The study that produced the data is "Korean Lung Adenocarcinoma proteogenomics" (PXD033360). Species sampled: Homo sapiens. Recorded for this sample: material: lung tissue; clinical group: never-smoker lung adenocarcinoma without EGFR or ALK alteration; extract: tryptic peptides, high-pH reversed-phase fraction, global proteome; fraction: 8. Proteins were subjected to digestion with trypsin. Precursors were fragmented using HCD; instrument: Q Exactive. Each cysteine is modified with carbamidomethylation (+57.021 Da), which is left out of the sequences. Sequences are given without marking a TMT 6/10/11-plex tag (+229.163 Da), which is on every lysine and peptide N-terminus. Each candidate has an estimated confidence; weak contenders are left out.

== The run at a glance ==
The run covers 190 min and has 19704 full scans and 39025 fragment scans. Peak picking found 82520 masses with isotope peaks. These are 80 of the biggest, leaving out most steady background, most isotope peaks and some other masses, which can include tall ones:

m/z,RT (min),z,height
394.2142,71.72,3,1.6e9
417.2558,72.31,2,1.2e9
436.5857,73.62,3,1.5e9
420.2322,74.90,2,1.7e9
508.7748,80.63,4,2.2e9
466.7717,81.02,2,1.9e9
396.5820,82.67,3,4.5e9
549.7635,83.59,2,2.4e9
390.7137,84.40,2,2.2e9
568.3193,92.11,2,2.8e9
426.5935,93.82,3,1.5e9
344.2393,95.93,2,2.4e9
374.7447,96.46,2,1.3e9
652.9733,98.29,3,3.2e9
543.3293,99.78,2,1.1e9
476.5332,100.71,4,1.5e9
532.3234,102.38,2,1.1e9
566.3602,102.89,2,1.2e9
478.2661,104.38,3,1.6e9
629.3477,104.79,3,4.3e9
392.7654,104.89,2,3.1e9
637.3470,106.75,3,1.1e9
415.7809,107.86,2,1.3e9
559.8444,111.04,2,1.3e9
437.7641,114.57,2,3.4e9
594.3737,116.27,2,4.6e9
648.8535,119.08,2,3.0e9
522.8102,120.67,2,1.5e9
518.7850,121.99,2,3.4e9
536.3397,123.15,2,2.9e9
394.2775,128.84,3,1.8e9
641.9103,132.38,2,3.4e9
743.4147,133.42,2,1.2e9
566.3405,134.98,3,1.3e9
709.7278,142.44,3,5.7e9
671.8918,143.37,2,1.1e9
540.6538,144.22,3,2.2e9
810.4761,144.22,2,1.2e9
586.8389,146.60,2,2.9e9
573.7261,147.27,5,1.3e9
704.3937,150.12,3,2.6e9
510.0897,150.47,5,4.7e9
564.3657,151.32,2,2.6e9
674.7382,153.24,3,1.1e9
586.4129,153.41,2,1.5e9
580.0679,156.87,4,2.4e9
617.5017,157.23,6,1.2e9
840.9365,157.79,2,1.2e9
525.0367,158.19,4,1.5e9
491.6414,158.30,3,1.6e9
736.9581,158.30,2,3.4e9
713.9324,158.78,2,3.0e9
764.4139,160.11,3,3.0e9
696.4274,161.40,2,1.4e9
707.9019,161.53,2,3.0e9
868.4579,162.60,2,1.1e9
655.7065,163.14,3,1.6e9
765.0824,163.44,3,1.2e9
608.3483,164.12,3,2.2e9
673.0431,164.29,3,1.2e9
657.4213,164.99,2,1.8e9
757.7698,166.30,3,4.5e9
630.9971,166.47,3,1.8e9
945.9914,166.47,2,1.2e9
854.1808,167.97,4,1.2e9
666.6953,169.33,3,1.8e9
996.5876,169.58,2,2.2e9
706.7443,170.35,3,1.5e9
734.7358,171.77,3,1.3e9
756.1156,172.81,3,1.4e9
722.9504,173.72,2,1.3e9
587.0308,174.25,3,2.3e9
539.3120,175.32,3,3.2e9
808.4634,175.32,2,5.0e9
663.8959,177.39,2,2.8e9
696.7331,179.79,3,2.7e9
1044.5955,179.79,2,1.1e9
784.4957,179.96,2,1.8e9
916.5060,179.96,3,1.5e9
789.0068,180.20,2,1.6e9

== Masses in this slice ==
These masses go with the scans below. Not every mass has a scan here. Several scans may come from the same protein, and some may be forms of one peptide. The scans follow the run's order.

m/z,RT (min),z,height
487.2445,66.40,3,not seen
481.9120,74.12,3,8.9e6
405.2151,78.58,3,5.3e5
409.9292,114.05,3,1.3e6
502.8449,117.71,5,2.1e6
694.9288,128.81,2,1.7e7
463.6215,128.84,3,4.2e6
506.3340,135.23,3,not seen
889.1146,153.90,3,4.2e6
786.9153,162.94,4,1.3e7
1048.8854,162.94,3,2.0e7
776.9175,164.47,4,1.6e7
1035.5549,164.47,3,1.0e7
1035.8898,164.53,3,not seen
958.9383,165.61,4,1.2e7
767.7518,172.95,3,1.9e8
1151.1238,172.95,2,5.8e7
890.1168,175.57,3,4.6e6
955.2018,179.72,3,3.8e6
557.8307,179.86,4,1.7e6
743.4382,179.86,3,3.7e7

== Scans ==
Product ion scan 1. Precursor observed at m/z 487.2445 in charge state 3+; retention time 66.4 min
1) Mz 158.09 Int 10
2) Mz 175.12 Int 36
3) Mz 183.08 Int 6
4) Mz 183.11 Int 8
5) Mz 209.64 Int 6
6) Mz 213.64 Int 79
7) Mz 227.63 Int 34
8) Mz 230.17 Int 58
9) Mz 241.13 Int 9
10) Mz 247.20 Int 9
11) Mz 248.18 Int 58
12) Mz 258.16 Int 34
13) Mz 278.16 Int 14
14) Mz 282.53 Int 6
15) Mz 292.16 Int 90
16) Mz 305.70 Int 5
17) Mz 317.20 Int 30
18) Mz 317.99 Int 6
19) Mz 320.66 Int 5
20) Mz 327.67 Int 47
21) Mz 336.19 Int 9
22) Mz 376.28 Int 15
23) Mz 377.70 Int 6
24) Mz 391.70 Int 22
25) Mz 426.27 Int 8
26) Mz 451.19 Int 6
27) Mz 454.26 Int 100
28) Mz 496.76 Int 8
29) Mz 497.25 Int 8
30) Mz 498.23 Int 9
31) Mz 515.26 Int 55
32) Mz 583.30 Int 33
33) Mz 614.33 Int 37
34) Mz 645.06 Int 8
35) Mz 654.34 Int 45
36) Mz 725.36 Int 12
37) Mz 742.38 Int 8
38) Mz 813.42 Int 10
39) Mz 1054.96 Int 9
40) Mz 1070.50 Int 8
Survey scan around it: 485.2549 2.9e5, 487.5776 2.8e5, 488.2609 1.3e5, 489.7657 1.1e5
Putative peptide: SHEAQVQEM[Oxidation]R
Assignment confidence: high
Fragment ions: 158.09: y1-NH3, 175.12: y1, 227.63: b2(2+), 230.17: cleaved tag, 258.16: y2-CH4SO, 292.16: b3(2+), 317.20: b1, 327.67: b4(2+), 391.70: b5(2+), 426.27: a2, 451.19: y3, 454.26: b2, 496.76: b7-NH3(2+), 515.26: y4-CH4SO, 583.30: b3, 614.33: y5-CH4SO, 654.34: b4, 742.38: y6-CH4SO, 813.42: y7-CH4SO

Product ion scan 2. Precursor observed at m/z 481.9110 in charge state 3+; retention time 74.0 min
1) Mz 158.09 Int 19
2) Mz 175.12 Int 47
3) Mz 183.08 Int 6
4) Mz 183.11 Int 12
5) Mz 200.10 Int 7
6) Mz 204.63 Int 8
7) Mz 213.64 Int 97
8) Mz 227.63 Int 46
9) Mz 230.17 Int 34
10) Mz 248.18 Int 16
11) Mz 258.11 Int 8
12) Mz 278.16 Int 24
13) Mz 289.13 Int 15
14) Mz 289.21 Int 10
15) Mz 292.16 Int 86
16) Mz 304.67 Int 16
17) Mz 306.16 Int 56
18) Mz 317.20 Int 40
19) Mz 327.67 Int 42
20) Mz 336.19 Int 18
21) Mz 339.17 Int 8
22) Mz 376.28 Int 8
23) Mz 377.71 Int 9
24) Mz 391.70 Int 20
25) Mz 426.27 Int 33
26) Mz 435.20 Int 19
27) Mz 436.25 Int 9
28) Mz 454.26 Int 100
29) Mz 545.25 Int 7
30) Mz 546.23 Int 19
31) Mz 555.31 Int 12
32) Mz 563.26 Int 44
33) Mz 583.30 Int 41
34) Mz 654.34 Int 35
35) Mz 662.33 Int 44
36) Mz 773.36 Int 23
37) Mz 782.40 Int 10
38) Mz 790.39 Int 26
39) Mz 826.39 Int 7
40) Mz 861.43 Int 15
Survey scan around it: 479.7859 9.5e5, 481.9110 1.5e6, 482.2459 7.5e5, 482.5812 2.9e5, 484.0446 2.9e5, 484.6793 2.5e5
Against scan 1, this peptide measures about 16.00 Da lighter. Shared peaks include that scan's b2, b2(2+), b3, b3(2+), b4, b4(2+), b5(2+) and y1. Moved by the same mass: scan 1's y3 to 435.20.
Putative peptide: SHEAQVQEMR
Assignment confidence: high
Fragment ions: 158.09: y1-NH3, 175.12: y1, 200.10: AQ internal, 227.63: b2(2+), 230.17: cleaved tag, 258.11: QE internal, 289.13: y2-NH3, 289.21: a1, 292.16: b3(2+), 306.16: y2, 317.20: b1, 327.67: b4(2+), 391.70: b5(2+), 426.27: a2, 435.20: y3, 436.25: b2-H2O, 454.26: b2, 545.25: y4-H2O, 546.23: y4-NH3, 555.31: a3, 563.26: y4, 583.30: b3, 654.34: b4, 662.33: y5, 773.36: y6-NH3, 782.40: b5, 790.39: y6, 861.43: y7

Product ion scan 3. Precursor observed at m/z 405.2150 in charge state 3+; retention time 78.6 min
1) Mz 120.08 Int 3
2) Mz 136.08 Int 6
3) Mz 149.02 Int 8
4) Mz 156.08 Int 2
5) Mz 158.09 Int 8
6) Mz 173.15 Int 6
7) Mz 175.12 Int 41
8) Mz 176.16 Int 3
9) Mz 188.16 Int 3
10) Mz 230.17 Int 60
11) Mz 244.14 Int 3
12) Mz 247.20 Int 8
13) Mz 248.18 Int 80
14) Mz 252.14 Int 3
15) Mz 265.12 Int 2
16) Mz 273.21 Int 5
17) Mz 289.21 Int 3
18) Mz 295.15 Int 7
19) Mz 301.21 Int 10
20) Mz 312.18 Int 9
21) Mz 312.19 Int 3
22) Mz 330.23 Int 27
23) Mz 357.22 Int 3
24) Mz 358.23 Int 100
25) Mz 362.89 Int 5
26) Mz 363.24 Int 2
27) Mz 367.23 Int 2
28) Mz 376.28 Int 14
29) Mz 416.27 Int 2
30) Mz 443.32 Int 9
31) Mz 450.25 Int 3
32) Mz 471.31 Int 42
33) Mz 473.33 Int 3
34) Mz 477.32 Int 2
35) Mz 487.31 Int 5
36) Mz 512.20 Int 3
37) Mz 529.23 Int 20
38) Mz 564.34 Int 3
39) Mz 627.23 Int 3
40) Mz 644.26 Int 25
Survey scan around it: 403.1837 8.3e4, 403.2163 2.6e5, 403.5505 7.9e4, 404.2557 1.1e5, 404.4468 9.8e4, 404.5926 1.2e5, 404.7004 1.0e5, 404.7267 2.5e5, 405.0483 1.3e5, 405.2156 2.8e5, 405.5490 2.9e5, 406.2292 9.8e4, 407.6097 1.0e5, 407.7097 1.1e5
Putative peptide: QLVDGCHR
Assignment confidence: high
Fragment ions: 158.09: y1-NH3, 175.12: y1, 230.17: cleaved tag, 265.12: y4(2+), 295.15: y2-NH3, 312.18: y2, 330.23: a1, 358.23: b1, 443.32: a2, 471.31: b2, 512.20: y4-NH3, 529.23: y4, 627.23: y5-NH3, 644.26: y5

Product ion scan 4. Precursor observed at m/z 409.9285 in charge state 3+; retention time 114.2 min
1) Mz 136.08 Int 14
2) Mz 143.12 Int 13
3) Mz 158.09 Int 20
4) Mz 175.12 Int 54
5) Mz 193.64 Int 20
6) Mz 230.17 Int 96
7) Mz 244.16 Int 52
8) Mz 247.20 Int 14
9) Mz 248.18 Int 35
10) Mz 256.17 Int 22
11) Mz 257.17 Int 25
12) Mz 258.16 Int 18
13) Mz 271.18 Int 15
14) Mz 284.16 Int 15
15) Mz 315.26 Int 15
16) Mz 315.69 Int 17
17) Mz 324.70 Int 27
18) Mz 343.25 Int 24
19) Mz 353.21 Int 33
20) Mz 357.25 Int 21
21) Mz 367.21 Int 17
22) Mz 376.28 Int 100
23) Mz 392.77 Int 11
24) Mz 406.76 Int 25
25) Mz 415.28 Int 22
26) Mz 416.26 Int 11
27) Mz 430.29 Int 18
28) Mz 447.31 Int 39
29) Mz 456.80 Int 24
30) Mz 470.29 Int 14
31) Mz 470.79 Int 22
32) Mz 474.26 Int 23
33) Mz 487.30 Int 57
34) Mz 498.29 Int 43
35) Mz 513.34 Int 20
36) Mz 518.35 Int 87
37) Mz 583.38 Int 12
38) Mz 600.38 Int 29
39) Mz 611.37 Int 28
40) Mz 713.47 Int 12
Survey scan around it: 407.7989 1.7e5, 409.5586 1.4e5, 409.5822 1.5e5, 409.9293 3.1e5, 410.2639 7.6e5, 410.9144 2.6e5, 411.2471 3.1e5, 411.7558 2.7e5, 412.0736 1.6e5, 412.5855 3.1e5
Putative peptide: REILAQLR
Assignment confidence: fairly high
Fragment ions: 158.09: y1-NH3, 175.12: y1, 193.64: b1(2+), 230.17: cleaved tag, 258.16: b2(2+), 271.18: y2-NH3, 406.76: b5(2+), 416.26: y3, 470.79: b6(2+), 487.30: y4, 498.29: b2-NH3, 600.38: y5, 611.37: b3-NH3, 713.47: y6

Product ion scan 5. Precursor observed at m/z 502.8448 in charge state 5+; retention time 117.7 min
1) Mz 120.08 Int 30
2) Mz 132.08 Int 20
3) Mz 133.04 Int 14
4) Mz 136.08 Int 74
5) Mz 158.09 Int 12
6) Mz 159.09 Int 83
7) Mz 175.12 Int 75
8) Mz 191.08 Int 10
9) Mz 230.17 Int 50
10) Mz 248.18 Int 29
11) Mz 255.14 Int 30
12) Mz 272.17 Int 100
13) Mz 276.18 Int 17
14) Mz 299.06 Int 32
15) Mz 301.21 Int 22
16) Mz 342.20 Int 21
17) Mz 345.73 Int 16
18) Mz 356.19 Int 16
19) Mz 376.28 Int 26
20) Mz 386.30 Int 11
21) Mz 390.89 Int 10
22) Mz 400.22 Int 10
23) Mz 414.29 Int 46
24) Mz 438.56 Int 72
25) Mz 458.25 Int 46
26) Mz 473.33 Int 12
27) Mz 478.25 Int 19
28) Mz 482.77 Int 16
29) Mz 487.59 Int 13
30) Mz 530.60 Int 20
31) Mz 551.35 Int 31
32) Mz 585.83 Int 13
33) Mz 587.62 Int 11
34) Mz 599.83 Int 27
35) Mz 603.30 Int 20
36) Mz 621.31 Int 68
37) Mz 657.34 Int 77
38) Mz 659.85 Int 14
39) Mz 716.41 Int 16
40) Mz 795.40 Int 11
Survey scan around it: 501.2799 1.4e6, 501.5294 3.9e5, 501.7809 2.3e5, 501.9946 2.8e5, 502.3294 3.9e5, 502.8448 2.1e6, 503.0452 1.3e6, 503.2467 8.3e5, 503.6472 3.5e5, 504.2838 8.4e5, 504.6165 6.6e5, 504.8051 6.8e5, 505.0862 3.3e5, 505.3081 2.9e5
Putative peptide: AIHCPRPHDFENGEYWPR
Assignment confidence: high
Fragment ions: 120.08: immonium F, 133.04: immonium C(cam), 136.08: immonium Y, 158.09: y1-NH3, 159.09: immonium W, 175.12: y1, 230.17: cleaved tag, 255.14: y2-NH3, 272.17: y2, 276.18: b3(2+), 301.21: b1, 356.19: b4(2+), 386.30: a2, 400.22: b8(3+), 414.29: b2, 438.56: b9(3+), 458.25: y3, 482.77: b6(2+), 487.59: b10(3+), 530.60: b11(3+), 551.35: b3, 587.62: b13(3+), 599.83: b8(2+), 603.30: y4-H2O, 621.31: y4, 657.34: b9(2+), 795.40: b11(2+)

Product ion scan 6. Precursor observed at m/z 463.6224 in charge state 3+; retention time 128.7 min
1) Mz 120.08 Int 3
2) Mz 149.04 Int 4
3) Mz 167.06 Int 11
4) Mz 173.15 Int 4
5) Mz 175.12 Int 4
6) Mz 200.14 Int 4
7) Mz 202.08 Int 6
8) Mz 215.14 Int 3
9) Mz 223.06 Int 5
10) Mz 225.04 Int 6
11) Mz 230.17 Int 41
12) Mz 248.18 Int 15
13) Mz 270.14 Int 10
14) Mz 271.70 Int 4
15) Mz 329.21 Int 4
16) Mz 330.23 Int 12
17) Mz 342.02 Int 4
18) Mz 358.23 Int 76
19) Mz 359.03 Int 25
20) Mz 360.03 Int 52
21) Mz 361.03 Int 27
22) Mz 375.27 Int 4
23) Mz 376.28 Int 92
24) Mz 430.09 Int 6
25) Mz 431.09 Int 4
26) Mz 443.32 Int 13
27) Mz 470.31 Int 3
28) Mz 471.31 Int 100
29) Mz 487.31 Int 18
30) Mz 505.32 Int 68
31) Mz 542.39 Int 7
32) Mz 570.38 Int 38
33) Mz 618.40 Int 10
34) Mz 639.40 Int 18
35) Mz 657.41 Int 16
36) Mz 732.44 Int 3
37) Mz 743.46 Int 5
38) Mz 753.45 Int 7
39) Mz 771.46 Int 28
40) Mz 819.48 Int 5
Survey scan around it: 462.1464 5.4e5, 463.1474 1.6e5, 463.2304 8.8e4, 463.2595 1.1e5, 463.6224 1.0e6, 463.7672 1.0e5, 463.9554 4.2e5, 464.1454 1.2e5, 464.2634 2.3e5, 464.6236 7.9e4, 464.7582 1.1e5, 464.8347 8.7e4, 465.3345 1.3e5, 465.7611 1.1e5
Putative peptide: QLVSNLEK
Assignment confidence: high
Fragment ions: 202.08: SN internal, 230.17: cleaved tag, 330.23: a1, 358.23: b1, 376.28: y1, 443.32: a2, 471.31: b2, 487.31: y2-H2O, 505.32: y2, 542.39: a3, 570.38: b3, 618.40: y3, 639.40: b4-H2O, 657.41: b4, 732.44: y4, 743.46: a5, 753.45: b5-H2O, 771.46: b5, 819.48: y5

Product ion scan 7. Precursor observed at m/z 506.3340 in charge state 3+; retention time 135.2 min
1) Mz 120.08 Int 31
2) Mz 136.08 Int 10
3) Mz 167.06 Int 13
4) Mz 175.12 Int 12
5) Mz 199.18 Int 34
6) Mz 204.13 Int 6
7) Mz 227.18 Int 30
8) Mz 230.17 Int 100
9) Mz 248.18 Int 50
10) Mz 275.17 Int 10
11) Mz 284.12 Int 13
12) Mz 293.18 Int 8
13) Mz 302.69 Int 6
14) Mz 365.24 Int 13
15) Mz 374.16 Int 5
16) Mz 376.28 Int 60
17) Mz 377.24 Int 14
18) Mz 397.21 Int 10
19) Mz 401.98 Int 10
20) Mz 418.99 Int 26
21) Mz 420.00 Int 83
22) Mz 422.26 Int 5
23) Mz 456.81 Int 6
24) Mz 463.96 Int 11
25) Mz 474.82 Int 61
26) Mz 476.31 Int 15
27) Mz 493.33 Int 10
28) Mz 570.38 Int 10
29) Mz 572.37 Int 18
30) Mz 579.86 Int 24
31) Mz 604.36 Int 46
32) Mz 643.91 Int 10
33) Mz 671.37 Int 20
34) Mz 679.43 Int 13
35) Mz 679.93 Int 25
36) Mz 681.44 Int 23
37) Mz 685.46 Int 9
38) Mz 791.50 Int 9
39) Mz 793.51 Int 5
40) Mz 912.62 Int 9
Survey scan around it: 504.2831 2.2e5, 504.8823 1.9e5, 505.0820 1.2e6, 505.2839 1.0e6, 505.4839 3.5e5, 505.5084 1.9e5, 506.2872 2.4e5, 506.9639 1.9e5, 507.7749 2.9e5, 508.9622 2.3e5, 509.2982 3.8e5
Putative peptide: FVQPLLGRK at M+1
Assignment confidence: fairly high
Fragment ions: 120.08: immonium F, 230.17: cleaved tag, 376.28: y1, 377.24: b1, 456.81: y6(2+), 476.31: b2, 570.38: y8(2+), 572.37: y3-NH3, 604.36: b3, 685.46: y4-NH3, 912.62: y6

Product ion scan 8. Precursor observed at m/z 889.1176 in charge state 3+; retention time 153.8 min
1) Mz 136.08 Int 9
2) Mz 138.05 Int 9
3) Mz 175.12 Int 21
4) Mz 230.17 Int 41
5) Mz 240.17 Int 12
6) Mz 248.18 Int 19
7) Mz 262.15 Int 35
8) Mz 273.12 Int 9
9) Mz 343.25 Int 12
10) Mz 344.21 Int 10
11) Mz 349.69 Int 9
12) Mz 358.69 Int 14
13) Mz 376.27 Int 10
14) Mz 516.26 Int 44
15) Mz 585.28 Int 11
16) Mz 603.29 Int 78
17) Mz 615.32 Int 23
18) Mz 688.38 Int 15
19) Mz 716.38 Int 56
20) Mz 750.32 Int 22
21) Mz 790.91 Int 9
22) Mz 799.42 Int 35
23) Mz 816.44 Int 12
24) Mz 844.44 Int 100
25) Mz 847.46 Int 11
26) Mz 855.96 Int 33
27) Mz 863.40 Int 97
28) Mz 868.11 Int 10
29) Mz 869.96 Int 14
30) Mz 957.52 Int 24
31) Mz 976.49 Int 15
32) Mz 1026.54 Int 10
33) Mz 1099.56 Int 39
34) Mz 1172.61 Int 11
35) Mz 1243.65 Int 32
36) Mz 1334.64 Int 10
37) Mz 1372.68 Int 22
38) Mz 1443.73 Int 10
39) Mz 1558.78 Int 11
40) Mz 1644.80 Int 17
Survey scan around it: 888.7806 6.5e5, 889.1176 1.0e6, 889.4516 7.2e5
Putative peptide: NGDSLQLSNAEAM[Oxidation]LILCQAESR
Assignment confidence: fairly high
Fragment ions: 175.12: y1, 230.17: cleaved tag, 262.15: y2, 273.12: SNA internal, 344.21: b1, 516.26: b3, 585.28: b4-H2O, 603.29: b4, 688.38: a5, 716.38: b5, 750.32: y6, 816.44: a6, 844.44: b6, 863.40: y7, 957.52: b7, 976.49: y8, 1026.54: b8-H2O, 1172.61: y10-CH4SO, 1243.65: y11-CH4SO, 1372.68: y12-CH4SO, 1443.73: y13-CH4SO, 1644.80: y15-CH4SO

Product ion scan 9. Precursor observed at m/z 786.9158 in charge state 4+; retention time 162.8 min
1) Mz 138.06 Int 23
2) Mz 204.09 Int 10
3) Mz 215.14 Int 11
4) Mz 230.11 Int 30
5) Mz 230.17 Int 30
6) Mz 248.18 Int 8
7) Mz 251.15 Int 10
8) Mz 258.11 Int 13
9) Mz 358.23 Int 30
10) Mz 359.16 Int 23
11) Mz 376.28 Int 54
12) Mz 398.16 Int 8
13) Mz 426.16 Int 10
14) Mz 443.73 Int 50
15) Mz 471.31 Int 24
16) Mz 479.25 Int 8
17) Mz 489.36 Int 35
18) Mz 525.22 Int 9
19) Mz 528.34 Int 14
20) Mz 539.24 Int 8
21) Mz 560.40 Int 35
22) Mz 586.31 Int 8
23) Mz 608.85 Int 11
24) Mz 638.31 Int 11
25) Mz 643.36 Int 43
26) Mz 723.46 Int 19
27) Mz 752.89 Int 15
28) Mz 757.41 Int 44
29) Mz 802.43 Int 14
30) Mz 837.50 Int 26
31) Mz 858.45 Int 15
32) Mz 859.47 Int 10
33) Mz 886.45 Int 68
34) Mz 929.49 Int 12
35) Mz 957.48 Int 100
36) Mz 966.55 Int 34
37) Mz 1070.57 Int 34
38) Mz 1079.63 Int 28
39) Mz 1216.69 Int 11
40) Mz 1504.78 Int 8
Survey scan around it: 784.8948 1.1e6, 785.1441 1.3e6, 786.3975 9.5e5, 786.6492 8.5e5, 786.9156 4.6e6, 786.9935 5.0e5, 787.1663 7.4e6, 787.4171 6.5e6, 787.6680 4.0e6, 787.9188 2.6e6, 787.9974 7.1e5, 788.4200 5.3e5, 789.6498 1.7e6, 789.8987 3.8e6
Putative peptide: QLGDNEAITQEIVGCAHLENYALK
Assignment confidence: high
Fragment ions: 215.14: IT internal, 230.11: TQ internal, 230.17: cleaved tag, 251.15: HL internal, 258.11: QE internal, 358.23: b1, 359.16: TQE internal, 376.28: y1, 426.16: GCAH internal, 471.31: b2, 489.36: y2, 528.34: b3, 560.40: y3, 608.85: y8(2+), 643.36: b4, 723.46: y4, 752.89: y11(2+), 757.41: b5, 802.43: y12(2+), 837.50: y5, 858.45: a6, 886.45: b6, 929.49: a7, 957.48: b7, 966.55: y6, 1070.57: b8, 1079.63: y7, 1216.69: y8, 1504.78: y11

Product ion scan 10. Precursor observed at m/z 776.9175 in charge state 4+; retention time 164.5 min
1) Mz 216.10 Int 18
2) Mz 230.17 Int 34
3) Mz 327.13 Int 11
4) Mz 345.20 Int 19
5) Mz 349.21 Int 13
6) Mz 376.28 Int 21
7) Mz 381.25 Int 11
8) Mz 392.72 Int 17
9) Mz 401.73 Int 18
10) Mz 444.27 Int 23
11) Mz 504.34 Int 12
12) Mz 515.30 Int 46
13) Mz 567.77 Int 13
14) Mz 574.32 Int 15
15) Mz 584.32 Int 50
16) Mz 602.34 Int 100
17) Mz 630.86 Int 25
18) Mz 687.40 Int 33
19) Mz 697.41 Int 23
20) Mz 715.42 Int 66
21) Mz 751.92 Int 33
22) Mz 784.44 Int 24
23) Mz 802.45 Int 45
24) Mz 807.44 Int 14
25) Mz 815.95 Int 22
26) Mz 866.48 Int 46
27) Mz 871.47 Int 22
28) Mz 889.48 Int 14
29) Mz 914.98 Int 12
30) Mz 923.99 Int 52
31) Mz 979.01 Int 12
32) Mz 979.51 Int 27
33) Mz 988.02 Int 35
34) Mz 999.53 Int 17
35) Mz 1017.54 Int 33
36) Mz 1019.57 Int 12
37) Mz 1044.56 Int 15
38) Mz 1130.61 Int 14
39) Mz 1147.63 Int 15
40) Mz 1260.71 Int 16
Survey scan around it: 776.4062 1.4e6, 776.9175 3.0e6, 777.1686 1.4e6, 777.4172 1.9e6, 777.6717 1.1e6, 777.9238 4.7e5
Putative peptide: DVASLSSQLQDTQELLQEETRQK
Assignment confidence: high
Fragment ions: 216.10: SQ internal, 230.17: cleaved tag, 345.20: b1, 376.28: y1, 381.25: y4(2+), 444.27: b2, 504.34: y2, 515.30: b3, 574.32: y7(2+), 584.32: b4-H2O, 602.34: b4, 630.86: y8(2+), 687.40: y9(2+), 697.41: b5-H2O, 715.42: b5, 751.92: y10(2+), 784.44: b6-H2O, 802.45: b6, 807.44: y11-NH3(2+), 815.95: y11(2+), 866.48: y12(2+), 871.47: b7-H2O, 889.48: b7, 914.98: y13-H2O(2+), 923.99: y13(2+), 979.01: y14-H2O(2+), 979.51: y14-NH3(2+), 988.02: y14(2+), 999.53: b8-H2O, 1017.54: b8, 1019.57: y6, 1044.56: y15(2+), 1147.63: y7, 1260.71: y8

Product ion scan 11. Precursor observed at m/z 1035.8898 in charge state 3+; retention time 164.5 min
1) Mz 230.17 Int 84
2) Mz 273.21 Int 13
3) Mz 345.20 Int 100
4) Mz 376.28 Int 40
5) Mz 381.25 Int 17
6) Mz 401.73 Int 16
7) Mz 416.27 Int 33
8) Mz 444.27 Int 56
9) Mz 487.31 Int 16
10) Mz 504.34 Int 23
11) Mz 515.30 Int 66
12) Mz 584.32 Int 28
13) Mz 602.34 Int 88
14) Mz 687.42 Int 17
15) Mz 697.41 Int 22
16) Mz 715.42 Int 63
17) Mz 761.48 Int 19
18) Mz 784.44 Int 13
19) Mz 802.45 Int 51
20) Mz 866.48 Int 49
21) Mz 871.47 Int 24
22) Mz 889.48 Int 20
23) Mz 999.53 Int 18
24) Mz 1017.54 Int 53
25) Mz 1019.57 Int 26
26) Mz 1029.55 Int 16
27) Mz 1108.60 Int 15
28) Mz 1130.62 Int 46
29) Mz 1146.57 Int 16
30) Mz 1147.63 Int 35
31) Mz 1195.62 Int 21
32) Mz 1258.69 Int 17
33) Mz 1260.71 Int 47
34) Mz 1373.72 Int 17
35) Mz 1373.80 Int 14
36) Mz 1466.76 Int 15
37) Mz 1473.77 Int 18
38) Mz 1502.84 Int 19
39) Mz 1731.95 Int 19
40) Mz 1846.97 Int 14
Putative peptide: DVASLSSQLQDTQELLQEETRQK at M+1
Assignment confidence: high
Fragment ions: 230.17: cleaved tag, 345.20: b1, 376.28: y1, 381.25: y4(2+), 416.27: a2, 444.27: b2, 487.31: a3, 504.34: y2, 515.30: b3, 584.32: b4-H2O, 602.34: b4, 697.41: b5-H2O, 715.42: b5, 761.48: y4, 784.44: b6-H2O, 802.45: b6, 866.48: y12(2+), 871.47: b7-H2O, 889.48: b7, 999.53: b8-H2O, 1017.54: b8, 1019.57: y6, 1029.55: precursor-H2O(3+), 1130.62: b9, 1147.63: y7, 1195.62: y18(2+), 1258.69: b10, 1260.71: y8, 1373.72: b11, 1373.80: y9, 1502.84: y10, 1731.95: y12, 1846.97: y13

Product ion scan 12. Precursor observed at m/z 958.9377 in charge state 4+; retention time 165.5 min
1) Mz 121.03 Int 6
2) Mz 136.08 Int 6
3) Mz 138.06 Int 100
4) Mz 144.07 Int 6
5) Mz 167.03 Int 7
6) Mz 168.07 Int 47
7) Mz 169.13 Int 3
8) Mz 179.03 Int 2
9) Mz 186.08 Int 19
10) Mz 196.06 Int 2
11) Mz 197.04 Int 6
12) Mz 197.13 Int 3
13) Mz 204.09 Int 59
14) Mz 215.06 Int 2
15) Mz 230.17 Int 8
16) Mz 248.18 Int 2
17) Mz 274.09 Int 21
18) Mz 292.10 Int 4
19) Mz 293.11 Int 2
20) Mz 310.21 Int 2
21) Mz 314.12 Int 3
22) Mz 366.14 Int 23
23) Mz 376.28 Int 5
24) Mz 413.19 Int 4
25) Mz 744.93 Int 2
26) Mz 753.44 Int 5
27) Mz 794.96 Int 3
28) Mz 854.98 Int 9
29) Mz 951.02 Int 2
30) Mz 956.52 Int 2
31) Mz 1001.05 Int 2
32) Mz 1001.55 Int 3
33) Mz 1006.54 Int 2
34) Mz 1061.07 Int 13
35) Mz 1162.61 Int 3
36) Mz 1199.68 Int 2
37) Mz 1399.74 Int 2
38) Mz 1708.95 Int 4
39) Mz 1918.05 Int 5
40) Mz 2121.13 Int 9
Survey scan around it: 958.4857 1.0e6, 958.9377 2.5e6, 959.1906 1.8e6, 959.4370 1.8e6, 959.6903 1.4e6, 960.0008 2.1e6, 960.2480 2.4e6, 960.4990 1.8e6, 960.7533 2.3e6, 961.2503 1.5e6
Putative peptide: not identified

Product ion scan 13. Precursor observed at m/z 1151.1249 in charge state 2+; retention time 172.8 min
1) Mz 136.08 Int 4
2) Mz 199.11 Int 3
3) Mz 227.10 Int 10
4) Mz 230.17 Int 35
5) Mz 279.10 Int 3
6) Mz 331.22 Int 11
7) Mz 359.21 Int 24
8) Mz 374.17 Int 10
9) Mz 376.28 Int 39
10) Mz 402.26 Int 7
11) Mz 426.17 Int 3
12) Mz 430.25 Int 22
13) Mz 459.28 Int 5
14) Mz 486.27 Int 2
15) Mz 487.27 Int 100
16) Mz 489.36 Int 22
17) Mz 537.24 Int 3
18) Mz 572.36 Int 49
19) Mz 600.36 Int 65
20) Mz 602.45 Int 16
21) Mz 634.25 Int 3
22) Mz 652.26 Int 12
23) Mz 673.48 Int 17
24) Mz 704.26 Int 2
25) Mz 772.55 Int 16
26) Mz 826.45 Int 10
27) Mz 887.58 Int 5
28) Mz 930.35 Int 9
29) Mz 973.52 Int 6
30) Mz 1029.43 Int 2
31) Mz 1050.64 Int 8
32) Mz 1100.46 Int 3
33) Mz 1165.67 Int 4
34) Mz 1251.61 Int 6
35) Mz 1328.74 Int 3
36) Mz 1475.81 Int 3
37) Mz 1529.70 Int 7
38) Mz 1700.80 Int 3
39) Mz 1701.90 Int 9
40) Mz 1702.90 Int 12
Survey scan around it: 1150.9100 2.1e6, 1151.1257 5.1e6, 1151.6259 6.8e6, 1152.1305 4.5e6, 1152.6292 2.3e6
Putative peptide: EAGIPEFYDYDVALIK
Assignment confidence: high
Fragment ions: 136.08: immonium Y, 199.11: PE-CO internal, 227.10: PE internal, 230.17: cleaved tag, 279.10: YD internal, 331.22: a1, 359.21: b1, 374.17: PEF internal, 376.28: y1, 402.26: a2, 426.17: FYD internal, 430.25: b2, 459.28: a3, 487.27: b3, 489.36: y2, 537.24: PEFY internal, 572.36: a4, 600.36: b4, 602.45: y3, 652.26: PEFYD internal, 673.48: y4, 772.55: y5, 826.45: b6, 887.58: y6, 973.52: b7, 1050.64: y7, 1165.67: y8, 1251.61: b9, 1328.74: y9, 1475.81: y10, 1529.70: b11, 1701.90: y12, 1702.90: y12+i

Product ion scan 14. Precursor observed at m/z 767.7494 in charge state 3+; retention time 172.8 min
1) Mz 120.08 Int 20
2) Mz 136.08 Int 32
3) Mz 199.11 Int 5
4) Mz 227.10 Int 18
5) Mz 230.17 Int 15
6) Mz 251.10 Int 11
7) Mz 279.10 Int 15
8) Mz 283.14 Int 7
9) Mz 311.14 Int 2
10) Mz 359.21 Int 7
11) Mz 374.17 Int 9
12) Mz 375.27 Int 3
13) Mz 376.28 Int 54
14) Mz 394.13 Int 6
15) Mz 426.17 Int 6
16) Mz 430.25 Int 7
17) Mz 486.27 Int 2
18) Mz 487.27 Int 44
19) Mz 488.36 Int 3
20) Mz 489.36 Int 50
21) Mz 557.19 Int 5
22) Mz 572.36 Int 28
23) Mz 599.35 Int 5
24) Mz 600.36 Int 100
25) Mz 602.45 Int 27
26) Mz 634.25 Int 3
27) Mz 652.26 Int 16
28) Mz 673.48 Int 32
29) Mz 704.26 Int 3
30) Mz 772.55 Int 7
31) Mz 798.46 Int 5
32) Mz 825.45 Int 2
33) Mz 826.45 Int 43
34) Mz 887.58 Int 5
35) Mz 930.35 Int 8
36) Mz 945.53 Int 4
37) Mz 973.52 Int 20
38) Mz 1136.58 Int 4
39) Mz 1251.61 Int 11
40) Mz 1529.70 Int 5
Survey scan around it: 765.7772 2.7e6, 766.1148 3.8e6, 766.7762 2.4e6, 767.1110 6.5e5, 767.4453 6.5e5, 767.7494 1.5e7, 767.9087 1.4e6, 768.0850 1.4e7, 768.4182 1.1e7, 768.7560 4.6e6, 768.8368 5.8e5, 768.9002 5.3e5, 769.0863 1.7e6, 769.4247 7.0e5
Same neutral mass as scan 13, in a different charge state and at about the same time. Recurring here: scan 13's b9, b11, y1, y2, y3, y4, y5 and y6.
Putative peptide: EAGIPEFYDYDVALIK
Assignment confidence: high
Fragment ions: 120.08: immonium F, 136.08: immonium Y, 199.11: PE-CO internal, 227.10: PE internal, 230.17: cleaved tag, 251.10: YD-CO internal, 279.10: YD internal, 283.14: FY-CO internal, 311.14: FY internal, 359.21: b1, 374.17: PEF internal, 376.28: y1, 394.13: DYD internal, 426.17: FYD internal, 430.25: b2, 487.27: b3, 489.36: y2, 557.19: YDYD internal, 572.36: a4, 600.36: b4, 602.45: y3, 652.26: PEFYD internal, 673.48: y4, 772.55: y5, 798.46: a6, 826.45: b6, 887.58: y6, 945.53: a7, 973.52: b7, 1136.58: b8, 1251.61: b9, 1529.70: b11

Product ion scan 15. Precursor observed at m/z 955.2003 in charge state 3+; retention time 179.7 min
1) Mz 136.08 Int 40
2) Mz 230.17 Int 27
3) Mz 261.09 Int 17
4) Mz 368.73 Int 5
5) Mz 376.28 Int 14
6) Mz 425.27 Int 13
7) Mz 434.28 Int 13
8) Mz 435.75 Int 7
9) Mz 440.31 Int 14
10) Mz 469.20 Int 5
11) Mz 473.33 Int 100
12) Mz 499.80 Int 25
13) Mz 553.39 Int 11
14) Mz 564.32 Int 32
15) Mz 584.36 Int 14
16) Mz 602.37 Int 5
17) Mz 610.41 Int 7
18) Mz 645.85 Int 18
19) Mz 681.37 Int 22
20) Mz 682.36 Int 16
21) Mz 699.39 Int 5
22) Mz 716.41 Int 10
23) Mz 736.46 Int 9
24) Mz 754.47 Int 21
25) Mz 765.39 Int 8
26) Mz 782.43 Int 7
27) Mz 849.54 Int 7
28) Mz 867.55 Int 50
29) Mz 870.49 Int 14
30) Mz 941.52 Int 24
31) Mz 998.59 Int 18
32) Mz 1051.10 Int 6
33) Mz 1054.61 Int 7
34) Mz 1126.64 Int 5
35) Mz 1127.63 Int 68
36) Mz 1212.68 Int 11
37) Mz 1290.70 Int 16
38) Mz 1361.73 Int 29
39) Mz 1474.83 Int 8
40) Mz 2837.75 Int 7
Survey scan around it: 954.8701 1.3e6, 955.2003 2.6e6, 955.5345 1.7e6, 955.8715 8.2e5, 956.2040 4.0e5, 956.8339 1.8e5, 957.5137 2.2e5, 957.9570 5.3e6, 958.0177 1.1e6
Putative peptide: PLLGGSLMEYAILSAIAAM[Oxidation]NEPK
Assignment confidence: fairly high
Fragment ions: 136.08: immonium Y, 230.17: cleaved tag, 261.09: ME internal, 376.28: y1, 440.31: b2, 473.33: y2, 553.39: b3, 584.36: y3-H2O, 602.37: y3, 610.41: b4, 699.39: y4-NH3, 716.41: y4, 736.46: b6-H2O, 754.47: b6, 849.54: b7-H2O, 867.55: b7, 870.49: y6-CH4SO, 941.52: y7-CH4SO, 998.59: b8, 1054.61: y8-CH4SO, 1127.63: b9, 1212.68: y10-CH4SO, 1290.70: b10, 1361.73: b11, 1474.83: b12

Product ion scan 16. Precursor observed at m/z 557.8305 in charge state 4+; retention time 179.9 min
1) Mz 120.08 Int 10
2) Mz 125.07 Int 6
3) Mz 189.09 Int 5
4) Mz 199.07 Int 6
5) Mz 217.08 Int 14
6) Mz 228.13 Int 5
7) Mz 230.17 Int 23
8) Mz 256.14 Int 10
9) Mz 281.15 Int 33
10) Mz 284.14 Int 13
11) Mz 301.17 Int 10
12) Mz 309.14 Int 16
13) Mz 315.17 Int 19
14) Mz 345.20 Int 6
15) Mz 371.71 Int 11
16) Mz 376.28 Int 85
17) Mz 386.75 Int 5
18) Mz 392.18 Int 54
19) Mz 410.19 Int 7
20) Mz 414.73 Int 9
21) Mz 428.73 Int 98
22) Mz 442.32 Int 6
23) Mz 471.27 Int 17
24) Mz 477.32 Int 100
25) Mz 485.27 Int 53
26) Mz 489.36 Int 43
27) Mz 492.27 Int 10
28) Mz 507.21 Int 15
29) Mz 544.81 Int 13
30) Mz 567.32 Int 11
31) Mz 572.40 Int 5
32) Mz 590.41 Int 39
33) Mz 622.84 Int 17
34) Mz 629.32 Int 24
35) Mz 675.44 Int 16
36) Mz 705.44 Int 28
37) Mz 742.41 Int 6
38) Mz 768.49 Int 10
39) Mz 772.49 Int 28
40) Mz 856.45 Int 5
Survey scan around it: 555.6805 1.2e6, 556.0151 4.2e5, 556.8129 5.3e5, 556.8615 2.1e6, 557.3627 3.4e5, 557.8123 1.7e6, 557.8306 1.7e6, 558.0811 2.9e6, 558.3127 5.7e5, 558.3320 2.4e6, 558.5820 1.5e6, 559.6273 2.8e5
Putative peptide: DFHINLFQVLPWLK
Assignment confidence: high
Fragment ions: 120.08: immonium F, 228.13: IN internal, 230.17: cleaved tag, 256.14: PW-CO internal, 284.14: PW internal, 315.17: b3(2+), 345.20: b1, 371.71: b4(2+), 376.28: y1, 386.75: y4(2+), 428.73: b5(2+), 485.27: b6(2+), 489.36: y2, 492.27: b2, 622.84: b8(2+), 629.32: b3, 675.44: y3, 742.41: b4, 772.49: y4, 856.45: b5

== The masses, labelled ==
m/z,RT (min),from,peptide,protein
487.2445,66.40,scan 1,SHEAQVQEM[Oxidation]R,MYH11
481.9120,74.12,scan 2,SHEAQVQEMR,MYH11
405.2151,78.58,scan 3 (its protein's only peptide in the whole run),QLVDGCHR,SNTA1 (rests on one peptide)
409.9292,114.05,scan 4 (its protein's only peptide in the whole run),REILAQLR,ARHGAP29 (rests on one peptide)
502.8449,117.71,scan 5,AIHCPRPHDFENGEYWPR,CFB
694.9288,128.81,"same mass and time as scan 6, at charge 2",QLVSNLEK,MYH11
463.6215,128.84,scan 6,QLVSNLEK,MYH11
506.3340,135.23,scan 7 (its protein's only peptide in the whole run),FVQPLLGRK at M+1,ARHGAP29 (rests on one peptide)
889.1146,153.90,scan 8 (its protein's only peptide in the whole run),NGDSLQLSNAEAM[Oxidation]LILCQAESR,TRAPPC10 (rests on one peptide)
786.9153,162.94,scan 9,QLGDNEAITQEIVGCAHLENYALK,VTA1
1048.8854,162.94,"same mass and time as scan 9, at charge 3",QLGDNEAITQEIVGCAHLENYALK,VTA1
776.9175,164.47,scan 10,DVASLSSQLQDTQELLQEETRQK,MYH11
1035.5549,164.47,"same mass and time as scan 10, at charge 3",DVASLSSQLQDTQELLQEETRQK,MYH11
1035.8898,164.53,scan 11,DVASLSSQLQDTQELLQEETRQK at M+1,MYH11
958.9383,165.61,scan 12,unlabelled,-
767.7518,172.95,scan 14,EAGIPEFYDYDVALIK,CFB
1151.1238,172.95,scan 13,EAGIPEFYDYDVALIK,CFB
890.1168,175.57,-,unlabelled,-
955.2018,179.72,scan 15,PLLGGSLMEYAILSAIAAM[Oxidation]NEPK,HP1BP3
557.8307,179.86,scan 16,DFHINLFQVLPWLK,CFB
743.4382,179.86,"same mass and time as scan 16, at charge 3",DFHINLFQVLPWLK,CFB

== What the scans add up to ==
- Scans 1, 2, 6, 10 and 11: 3 peptides of Myosin-11 (MYH11, P35749). These scans cover residues 1189-1198, 1309-1331 and 1441-1448 of its 1972 residues.
- Scans 4 and 7: 2 peptides of Rho GTPase-activating protein 29 (ARHGAP29, Q52LW3). These scans cover residues 289-297 and 408-415 of its 1261 residues.
- Scans 5, 13, 14 and 16: 3 peptides of Complement factor B (CFB, P00751). These scans cover residues 100-117, 566-581 and 740-753 of its 764 residues.